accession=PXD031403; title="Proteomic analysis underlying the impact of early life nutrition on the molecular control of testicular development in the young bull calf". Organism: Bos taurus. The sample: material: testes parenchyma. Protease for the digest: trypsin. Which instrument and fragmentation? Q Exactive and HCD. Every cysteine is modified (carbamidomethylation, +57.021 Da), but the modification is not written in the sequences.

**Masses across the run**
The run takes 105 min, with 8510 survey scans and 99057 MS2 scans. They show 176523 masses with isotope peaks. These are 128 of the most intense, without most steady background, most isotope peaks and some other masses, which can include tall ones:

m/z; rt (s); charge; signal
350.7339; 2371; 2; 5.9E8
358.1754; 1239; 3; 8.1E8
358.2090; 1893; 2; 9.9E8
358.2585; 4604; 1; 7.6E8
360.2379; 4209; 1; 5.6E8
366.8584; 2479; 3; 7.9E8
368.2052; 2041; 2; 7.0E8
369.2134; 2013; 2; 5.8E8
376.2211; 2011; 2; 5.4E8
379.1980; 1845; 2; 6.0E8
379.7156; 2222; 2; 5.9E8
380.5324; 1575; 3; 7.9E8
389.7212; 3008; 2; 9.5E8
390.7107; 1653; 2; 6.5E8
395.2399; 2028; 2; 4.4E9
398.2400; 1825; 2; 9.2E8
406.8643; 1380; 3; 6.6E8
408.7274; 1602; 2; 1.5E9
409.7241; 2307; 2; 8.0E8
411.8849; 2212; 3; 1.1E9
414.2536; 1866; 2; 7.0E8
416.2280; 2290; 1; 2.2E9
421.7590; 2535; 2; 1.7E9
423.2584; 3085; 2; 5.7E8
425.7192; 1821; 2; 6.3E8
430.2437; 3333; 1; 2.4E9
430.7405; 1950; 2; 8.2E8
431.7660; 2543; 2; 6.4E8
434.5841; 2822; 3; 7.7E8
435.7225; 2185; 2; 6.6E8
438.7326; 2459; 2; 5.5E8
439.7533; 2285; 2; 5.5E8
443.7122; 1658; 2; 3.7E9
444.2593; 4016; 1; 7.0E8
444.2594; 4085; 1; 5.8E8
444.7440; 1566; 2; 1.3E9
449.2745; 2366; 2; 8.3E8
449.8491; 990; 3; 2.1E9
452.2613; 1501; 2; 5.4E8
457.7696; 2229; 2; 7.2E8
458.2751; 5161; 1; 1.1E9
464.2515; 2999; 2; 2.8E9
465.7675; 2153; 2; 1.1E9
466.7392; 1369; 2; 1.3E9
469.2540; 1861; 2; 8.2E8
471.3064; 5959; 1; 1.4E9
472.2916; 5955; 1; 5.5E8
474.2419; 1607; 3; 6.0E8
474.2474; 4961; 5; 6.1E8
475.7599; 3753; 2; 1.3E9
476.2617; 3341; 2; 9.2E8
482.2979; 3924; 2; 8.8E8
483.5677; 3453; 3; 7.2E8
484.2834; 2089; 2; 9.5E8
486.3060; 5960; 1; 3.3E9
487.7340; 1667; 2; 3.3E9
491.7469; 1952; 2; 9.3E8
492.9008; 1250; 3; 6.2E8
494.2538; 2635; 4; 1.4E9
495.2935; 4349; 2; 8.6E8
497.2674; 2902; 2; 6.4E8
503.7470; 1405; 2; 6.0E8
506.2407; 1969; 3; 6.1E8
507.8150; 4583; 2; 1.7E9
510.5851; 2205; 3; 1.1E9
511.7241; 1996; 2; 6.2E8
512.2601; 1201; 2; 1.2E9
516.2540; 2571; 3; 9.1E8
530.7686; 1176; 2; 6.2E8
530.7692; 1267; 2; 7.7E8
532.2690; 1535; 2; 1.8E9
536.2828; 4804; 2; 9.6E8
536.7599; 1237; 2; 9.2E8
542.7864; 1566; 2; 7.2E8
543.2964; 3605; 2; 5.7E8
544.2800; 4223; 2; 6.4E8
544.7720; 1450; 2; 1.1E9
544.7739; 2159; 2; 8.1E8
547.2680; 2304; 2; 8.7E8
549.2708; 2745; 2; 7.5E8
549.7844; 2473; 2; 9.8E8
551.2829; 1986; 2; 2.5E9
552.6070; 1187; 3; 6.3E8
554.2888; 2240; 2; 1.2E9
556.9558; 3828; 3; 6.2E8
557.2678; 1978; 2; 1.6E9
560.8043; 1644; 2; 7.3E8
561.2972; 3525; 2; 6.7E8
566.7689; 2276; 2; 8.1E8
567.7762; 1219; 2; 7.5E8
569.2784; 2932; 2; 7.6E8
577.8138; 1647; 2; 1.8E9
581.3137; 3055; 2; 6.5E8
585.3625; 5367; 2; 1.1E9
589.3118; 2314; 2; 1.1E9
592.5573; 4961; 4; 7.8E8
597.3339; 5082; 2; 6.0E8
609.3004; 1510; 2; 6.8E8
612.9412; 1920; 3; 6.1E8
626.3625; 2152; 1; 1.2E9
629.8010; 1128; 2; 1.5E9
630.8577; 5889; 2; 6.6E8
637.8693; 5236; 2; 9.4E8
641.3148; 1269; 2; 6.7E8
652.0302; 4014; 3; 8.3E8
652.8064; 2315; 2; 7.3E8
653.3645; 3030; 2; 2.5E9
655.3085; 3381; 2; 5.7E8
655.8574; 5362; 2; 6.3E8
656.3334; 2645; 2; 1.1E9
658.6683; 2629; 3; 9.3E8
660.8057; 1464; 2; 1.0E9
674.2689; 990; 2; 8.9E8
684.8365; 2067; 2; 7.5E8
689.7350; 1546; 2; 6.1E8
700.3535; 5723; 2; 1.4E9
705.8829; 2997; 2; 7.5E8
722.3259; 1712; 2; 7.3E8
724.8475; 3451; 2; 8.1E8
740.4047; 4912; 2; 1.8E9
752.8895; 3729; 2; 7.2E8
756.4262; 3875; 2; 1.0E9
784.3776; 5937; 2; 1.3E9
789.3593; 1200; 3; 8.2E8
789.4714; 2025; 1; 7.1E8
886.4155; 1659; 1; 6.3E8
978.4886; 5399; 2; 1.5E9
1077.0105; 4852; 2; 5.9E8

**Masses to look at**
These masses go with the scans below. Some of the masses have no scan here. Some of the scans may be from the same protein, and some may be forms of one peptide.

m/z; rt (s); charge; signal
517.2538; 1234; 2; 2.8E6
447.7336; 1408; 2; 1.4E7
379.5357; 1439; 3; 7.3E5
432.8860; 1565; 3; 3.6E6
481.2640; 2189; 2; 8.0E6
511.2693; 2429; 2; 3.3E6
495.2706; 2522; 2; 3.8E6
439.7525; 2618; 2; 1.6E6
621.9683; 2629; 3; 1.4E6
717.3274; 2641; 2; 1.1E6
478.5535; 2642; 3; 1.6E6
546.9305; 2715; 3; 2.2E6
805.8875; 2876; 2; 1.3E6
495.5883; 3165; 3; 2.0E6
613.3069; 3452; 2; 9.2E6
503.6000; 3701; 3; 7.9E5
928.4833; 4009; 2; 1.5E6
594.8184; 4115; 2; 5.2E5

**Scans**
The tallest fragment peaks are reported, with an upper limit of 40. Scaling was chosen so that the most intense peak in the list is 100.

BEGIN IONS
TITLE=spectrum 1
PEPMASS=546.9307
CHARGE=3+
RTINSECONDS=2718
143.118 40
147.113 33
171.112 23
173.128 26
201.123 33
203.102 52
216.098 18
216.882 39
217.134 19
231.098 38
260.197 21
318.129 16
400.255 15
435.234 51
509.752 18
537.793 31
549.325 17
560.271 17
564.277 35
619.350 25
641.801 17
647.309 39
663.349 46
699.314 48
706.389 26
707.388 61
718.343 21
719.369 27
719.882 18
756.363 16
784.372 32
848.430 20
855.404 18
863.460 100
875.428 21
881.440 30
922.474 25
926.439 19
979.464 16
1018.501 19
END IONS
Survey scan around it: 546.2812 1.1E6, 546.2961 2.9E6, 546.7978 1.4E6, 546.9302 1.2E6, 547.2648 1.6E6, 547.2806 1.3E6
Peak annotations: y_1+ (147.113) | y_2+ (260.197) | y_7+ (881.440) | y_8+ (1018.501) | y_8++ (509.752) | y_9++ (560.271) | y_10++ (641.801) | y_11++ (699.314) | y_13++ (784.372)
First choice: AGLDYTHSYQNEIK
Assignment confidence: 0.99

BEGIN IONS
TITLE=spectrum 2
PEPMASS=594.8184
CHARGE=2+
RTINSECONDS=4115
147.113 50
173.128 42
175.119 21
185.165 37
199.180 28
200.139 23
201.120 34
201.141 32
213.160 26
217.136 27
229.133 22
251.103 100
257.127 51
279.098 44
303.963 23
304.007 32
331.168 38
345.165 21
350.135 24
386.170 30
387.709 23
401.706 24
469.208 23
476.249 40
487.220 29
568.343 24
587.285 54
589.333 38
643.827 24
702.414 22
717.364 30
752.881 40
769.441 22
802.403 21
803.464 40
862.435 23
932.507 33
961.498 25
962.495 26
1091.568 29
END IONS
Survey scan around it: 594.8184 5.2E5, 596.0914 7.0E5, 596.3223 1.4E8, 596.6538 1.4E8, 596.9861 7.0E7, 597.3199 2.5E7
Peak annotations: y_1+ (147.113) | y_4+ (476.249) | y_5+ (589.333) | y_7+ (803.464) | y_8+ (932.507) | b_2+ (257.127) | b_3+ (386.170) | a_2+ (229.133)
First choice: QQEITLNTNK
Assignment confidence: 0.65
Competing matches: QQETILNTNK, 0.25

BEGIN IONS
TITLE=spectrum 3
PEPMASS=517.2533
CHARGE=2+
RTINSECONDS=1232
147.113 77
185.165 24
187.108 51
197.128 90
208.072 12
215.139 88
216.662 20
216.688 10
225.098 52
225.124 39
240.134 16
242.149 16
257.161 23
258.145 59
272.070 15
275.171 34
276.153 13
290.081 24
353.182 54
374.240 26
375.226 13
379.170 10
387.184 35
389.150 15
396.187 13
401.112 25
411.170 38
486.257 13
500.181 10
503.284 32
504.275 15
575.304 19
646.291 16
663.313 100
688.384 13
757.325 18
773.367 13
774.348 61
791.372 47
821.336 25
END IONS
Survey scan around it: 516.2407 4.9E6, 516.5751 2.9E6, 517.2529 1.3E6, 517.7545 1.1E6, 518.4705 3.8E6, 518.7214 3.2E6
Peak annotations: y_1+ (147.113) | y_2+ (275.171) | y_3+ (374.240) | y_4+ (503.284) | y_5+ (663.313) | y_6+ (791.372) | y_6++ (396.187) | y_2-H2O+ (257.161) | y_2-NH3+ (258.145) | y_4-NH3+ (486.257) | y_5-NH3+ (646.291) | y_6-H2O+ (773.367) | y_6-NH3+ (774.348) | y_6-H2O++ (387.184) | b_2-H2O+ (225.124) | b_3-H2O+ (353.182) | a_2+ (215.139) | int(LQ) (242.149) | int(CE-H2O) (272.070) | int(CE) (290.081) | int(CEV) (389.150)
First choice: ELQCEVQK
Assignment confidence: 0.99

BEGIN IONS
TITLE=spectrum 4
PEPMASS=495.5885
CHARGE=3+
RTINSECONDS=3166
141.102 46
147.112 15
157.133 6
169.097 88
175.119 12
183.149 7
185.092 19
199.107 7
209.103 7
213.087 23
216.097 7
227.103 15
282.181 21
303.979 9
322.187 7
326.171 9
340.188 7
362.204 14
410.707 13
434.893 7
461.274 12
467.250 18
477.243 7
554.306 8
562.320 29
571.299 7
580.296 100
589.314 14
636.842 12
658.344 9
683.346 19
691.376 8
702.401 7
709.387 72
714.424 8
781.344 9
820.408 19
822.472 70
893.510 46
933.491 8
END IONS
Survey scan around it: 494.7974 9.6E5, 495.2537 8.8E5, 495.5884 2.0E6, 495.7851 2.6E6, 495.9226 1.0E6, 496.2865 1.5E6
Peak annotations: y_1+ (175.119) | y_4+ (554.306) | y_5+ (683.346) | y_6+ (820.408) | y_6++ (410.707) | y_7+ (933.491) | y_7++ (467.250) | y_9++ (580.296) | y_10++ (636.842) | b_2+ (213.087) | b_3+ (326.171) | a_2+ (185.092) | int(LPE) (340.188) | int(PELH) (477.243)
First choice: DPLPELHEELHR
Assignment confidence: 0.99

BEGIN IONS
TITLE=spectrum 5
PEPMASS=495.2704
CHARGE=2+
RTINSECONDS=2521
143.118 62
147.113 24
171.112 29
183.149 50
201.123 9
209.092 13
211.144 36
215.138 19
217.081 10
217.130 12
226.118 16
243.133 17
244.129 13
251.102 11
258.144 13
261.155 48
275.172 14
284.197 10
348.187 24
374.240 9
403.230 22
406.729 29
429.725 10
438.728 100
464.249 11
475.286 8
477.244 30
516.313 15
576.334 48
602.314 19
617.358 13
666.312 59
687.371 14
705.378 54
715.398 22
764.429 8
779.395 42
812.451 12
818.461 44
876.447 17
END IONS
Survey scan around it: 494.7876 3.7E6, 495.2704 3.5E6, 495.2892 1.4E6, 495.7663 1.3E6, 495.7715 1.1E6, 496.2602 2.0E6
Peak annotations: y_1+ (147.113) | y_4+ (464.249) | y_6+ (666.312) | y_7+ (779.395) | y_8+ (876.447) | y_8++ (438.728) | b_2+ (211.144) | y_6-CH4SO+ (602.314) | y_7-CH4SO+ (715.398) | y_8-CH4SO+ (812.451) | y_8-CH4SO++ (406.729) | y_8-H2O++ (429.725) | a_2+ (183.149)
First choice: LPLSDVAM[Oxidation]K
Assignment confidence: 0.99
Likely co-fragmented peptide: GLLETTVQK, charge 2, m/z 494.79; its peaks: b_2+ (171.112) | y_2+ (275.172) | b_3+ (284.197) | y_3+ (374.240) | y_4+ (475.286) | y_5+ (576.334) | y_6+ (705.378) | y_7+ (818.461)

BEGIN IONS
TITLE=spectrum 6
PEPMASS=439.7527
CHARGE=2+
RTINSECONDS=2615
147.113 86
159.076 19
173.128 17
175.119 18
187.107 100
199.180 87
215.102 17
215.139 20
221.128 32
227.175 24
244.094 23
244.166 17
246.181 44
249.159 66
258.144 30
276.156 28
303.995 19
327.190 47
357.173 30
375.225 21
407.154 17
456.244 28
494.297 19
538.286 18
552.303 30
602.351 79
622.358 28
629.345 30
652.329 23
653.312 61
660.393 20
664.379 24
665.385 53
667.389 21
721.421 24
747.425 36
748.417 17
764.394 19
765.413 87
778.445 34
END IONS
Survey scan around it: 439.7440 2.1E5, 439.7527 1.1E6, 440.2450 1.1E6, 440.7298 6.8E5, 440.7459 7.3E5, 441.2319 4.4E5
Peak annotations: y_1+ (147.113) | y_2+ (246.181) | y_4+ (538.286) | y_5+ (652.329) | y_6+ (765.413) | b_2+ (227.175) | a_2+ (199.180) | int(INE) (357.173) | int(NEY) (407.154)
First choice: LINEYVK
Assignment confidence: 0.80
Competing matches: anything else, 0.20
Likely co-fragmented peptide: TGVQFTVK, charge 2, m/z 440.25; its peaks: b_2+ (159.076) | b_3+ (258.144) | y_4+ (494.297) | y_5+ (622.358) | y_6+ (721.421) | y_7+ (778.445)

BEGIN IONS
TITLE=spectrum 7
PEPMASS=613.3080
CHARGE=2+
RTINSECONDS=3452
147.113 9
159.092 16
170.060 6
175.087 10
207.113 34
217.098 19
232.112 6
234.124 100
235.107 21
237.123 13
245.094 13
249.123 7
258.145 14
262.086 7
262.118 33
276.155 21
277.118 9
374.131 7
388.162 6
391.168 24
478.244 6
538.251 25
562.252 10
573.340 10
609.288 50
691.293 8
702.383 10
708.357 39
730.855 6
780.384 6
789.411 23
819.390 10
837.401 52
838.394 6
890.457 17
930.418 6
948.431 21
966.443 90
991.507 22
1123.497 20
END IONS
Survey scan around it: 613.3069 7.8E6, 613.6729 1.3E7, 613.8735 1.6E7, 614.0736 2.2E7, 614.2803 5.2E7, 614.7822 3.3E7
Peak annotations: y_5+ (573.340) | y_6+ (702.383) | y_7+ (789.411) | y_8+ (890.457) | y_9+ (991.507) | b_2+ (235.107) | b_2-H2O+ (217.098) | a_2+ (207.113)
First choice: SFTTSEGDLLR
Assignment confidence: 0.99
Likely co-fragmented peptide: NFEEVAFDEK, charge 2, m/z 614.28; its peaks: y_1+ (147.113) | b_2+ (262.118) | y_2+ (276.155) | y_4+ (538.251) | y_5+ (609.288) | y_6+ (708.357) | y_7+ (837.401) | y_8+ (966.443)

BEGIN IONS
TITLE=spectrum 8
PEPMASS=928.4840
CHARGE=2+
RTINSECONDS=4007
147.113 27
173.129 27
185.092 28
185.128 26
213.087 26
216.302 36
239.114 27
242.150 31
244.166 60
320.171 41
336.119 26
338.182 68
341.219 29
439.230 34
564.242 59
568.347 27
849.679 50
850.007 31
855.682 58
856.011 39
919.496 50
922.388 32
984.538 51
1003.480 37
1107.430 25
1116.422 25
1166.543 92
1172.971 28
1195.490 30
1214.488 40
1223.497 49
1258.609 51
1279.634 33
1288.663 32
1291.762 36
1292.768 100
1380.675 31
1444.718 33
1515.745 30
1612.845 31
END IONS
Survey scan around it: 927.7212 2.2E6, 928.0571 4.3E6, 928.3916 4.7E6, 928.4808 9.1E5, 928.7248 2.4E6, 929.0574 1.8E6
Peak annotations: y_1+ (147.113) | y_9+ (984.538) | y_11+ (1258.609) | y_13+ (1444.718) | y_14+ (1515.745) | b_2+ (242.150) | b_3+ (341.219)
First choice: QLVASVNCPELEGQIAK
Assignment confidence: 0.90
Likely co-fragmented peptide: ALEYTIYNQELNETR, charge 2, m/z 928.96; its peaks: b_2+ (185.128) | y_8+ (1003.480) | y_9+ (1166.543) | y_10+ (1279.634) | y_11+ (1380.675)

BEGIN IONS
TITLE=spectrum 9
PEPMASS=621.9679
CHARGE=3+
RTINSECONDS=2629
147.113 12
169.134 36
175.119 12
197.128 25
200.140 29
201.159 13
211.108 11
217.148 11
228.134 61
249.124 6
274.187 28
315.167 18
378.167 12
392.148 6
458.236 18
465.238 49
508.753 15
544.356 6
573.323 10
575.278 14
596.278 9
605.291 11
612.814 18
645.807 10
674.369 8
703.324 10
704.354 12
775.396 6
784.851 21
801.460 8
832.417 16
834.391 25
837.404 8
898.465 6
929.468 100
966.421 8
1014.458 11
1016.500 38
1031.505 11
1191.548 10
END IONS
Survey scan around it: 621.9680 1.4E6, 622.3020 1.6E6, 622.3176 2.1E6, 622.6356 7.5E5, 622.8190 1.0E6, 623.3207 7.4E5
Peak annotations: y_1+ (175.119) | y_4+ (544.356) | y_6+ (801.460) | y_8+ (1031.505) | y_9+ (1191.548) | y_9++ (596.278) | y_10++ (645.807) | y_11++ (703.324) | y_12++ (784.851) | y_13++ (834.391) | b_2+ (197.128) | y_7-H2O+ (898.465) | a_2+ (169.134) | int(VYD) (378.167)
First choice: PVVYDVCDDQEIQKR
Assignment confidence: 0.99

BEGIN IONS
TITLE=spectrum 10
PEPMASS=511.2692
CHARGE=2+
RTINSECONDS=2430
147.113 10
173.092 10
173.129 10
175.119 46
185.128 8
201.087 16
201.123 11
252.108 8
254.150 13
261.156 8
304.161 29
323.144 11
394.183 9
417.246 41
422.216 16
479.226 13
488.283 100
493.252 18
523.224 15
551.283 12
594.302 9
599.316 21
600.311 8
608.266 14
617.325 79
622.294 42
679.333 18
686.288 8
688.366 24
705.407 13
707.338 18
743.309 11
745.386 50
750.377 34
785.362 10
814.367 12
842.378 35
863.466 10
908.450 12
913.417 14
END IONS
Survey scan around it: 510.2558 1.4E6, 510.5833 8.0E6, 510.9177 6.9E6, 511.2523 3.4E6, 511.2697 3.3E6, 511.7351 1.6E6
Peak annotations: y_1+ (147.113) | y_4+ (551.283) | y_5+ (679.333) | y_6+ (750.377) | y_7+ (863.466) | b_3-H2O+ (254.150) | b_6-H2O+ (600.311)
First choice: ASLAQFEQK
Assignment confidence: 0.90
Likely co-fragmented peptide: VGGHAAEYGAEALER, charge 3, m/z 510.58; its peaks: y_1+ (175.119) | y_2+ (304.161) | y_3+ (417.246) | b_5+ (422.216) | y_4+ (488.283) | b_6+ (493.252) | y_5+ (617.325) | b_7+ (622.294) | y_6+ (688.366) | y_7+ (745.386) | b_8+ (785.362) | b_9+ (842.378) | y_8+ (908.450) | b_10+ (913.417)

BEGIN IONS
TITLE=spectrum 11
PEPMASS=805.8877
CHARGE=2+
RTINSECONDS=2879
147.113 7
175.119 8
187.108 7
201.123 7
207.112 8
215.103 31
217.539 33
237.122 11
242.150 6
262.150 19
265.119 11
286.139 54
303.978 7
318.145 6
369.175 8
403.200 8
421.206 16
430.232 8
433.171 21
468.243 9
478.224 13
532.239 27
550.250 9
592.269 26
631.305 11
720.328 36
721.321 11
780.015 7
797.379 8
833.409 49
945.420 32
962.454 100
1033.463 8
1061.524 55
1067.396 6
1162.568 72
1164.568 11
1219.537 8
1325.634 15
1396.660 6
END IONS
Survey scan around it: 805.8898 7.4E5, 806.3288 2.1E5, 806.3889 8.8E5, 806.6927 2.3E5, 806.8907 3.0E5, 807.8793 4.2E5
Peak annotations: y_1+ (175.119) | y_2+ (262.150) | y_4+ (478.224) | y_5+ (592.269) | y_6+ (720.328) | y_7+ (833.409) | y_8+ (962.454) | y_9+ (1061.524) | y_10+ (1162.568) | y_11+ (1325.634) | y_12+ (1396.660) | b_2+ (215.103) | b_3+ (286.139) | b_5+ (550.250) | y_8-NH3+ (945.420) | b_5-H2O+ (532.239) | b_6-H2O+ (631.305) | a_2+ (187.108) | precursor-NH3++ (797.379) | int(TV) (201.123) | int(YT-CO) (237.122) | int(LQ) (242.150) | int(YT) (265.119)
First choice: VDAYTVELQNSESR
Assignment confidence: 0.99

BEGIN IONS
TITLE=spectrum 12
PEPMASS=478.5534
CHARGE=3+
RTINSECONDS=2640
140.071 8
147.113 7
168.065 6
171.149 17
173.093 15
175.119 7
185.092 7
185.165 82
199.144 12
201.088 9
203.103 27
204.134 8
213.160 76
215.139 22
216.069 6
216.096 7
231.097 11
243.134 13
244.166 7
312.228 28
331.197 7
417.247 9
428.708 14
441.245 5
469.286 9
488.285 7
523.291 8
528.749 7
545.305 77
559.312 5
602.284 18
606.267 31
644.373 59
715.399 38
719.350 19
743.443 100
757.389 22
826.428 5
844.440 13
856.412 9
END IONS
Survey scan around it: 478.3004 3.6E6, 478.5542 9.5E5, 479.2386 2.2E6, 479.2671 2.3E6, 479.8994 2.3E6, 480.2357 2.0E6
Peak annotations: y_1+ (175.119) | y_5+ (606.267) | y_6+ (719.350) | y_7+ (856.412) | y_7++ (428.708) | y_9++ (528.749) | y_10++ (602.284) | b_2+ (231.097) | a_2+ (203.103)
First choice: TEFAEHLGEMNR
Assignment confidence: 0.99

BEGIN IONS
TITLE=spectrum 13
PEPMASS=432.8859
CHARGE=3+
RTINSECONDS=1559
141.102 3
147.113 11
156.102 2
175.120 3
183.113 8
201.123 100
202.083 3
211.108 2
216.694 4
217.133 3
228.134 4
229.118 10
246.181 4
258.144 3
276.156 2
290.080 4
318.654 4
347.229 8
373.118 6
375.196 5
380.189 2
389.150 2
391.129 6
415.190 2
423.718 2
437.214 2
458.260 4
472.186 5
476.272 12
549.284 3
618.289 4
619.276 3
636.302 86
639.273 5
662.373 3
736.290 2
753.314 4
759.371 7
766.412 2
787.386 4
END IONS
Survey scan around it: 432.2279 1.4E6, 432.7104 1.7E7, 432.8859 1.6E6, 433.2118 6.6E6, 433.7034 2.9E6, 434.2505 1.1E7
Peak annotations: y_1+ (147.113) | y_2+ (276.156) | y_7+ (787.386) | y_2-H2O+ (258.144)
First choice: LTSHAPGLEDEK
Assignment confidence: 0.90

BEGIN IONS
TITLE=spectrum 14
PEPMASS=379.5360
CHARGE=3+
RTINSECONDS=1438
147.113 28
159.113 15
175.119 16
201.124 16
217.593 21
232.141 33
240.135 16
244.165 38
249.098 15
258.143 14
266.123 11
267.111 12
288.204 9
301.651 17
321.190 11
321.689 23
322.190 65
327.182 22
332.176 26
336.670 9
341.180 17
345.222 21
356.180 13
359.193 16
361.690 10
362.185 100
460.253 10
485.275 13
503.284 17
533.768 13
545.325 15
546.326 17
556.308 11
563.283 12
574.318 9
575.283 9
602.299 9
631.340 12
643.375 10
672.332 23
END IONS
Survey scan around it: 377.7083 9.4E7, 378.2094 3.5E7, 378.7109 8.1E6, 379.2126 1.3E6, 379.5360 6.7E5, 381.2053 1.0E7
Peak annotations: y_1+ (147.113) | y_4+ (503.284) | y_5+ (574.318) | y_6+ (631.340) | b_2+ (258.143) | b_3+ (359.193) | b_5+ (563.283) | y_4-H2O+ (485.275) | y_5-H2O+ (556.308) | b_2-H2O+ (240.135) | b_3-H2O+ (341.180)
First choice: KETFGAEQVK
Assignment confidence: 0.99

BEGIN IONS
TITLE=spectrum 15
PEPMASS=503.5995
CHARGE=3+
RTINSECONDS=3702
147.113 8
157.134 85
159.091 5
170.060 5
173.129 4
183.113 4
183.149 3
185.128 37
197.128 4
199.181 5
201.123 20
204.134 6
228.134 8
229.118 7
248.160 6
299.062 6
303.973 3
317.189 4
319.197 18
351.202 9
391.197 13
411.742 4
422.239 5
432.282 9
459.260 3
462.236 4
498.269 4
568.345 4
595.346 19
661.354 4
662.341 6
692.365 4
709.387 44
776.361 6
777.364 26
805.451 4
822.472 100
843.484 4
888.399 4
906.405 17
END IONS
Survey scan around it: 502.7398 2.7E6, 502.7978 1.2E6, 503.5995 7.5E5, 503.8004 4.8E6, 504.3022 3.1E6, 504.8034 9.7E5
Peak annotations: y_1+ (147.113) | Imm-W (159.091)
First choice: WELIQAQELHNK
Assignment confidence: 0.55
Competing matches: anything else, 0.45
Likely co-fragmented peptide: AILNYIATK, charge 2, m/z 503.80; its peaks: b_2+ (185.128) | y_2+ (248.160) | y_3+ (319.197) | y_4+ (432.282) | y_5+ (595.346) | y_6+ (709.387) | y_7+ (822.472)

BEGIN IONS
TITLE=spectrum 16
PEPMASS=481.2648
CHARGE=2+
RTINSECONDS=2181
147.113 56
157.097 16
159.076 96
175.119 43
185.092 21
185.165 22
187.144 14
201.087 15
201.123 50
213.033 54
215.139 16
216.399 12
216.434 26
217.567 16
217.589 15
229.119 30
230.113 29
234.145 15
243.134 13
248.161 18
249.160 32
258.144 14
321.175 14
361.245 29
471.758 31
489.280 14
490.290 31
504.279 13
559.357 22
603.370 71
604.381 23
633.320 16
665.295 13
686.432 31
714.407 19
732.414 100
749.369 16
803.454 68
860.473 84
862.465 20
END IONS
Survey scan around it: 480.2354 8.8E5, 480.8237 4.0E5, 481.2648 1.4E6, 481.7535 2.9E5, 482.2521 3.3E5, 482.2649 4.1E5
Peak annotations: y_1+ (147.113) | y_3+ (361.245) | y_4+ (490.290) | y_5+ (603.370) | y_6+ (732.414) | y_7+ (803.454) | y_8+ (860.473) | b_2+ (159.076) | b_3+ (230.113) | y_6-H2O+ (714.407) | int(TL-CO) (187.144) | int(AE) (201.087) | int(TL) (215.139) | int(EL) (243.134)
First choice: TGAELETLK
Assignment confidence: 0.99

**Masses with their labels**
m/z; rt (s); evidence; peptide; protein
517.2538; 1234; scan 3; ELQCEVQK; SYNE2
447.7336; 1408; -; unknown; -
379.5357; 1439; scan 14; KETFGAEQVK; SYNE2
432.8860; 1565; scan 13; LTSHAPGLEDEK; SYNE2
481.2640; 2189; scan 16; TGAELETLK; SYNE2
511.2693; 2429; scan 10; ASLAQFEQK; SYNE2
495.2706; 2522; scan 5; LPLSDVAM[Oxidation]K; SYNE2
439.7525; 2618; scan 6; LINEYVK (uncertain); Endopin 2B (Q5J801), if the peptide is right
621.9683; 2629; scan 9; PVVYDVCDDQEIQKR; SYNE2
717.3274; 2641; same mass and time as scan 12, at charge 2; TEFAEHLGEMNR; SYNE2
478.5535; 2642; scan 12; TEFAEHLGEMNR; SYNE2
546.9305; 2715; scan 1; AGLDYTHSYQNEIK; SYNE2
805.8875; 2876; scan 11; VDAYTVELQNSESR; SYNE2
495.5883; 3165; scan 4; DPLPELHEELHR; SYNE2
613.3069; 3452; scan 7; SFTTSEGDLLR; SYNE2
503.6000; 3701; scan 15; WELIQAQELHNK (uncertain); SYNE2, if the peptide is right
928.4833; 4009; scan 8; QLVASVNCPELEGQIAK; SYNE2
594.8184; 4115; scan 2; QQEITLNTNK (uncertain); SYNE2, if the peptide is right

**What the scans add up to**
- Scans 1, 3, 4, 5, 7, 8, 9, 10, 11, 12, 13, 14 and 16: 13 peptides of Nesprin-2 (SYNE2, F1MF78). These scans cover residues 4635-4648, 4680-4693, 4813-4822, 4909-4925, 5033-5041, 5143-5154, 5439-5446, 5564-5572, 5710-5720, 5841-5852, 6054-6068, 6353-6364 and 6601-6609 of its 6920 residues. Scans 2 and 15 may belong here too.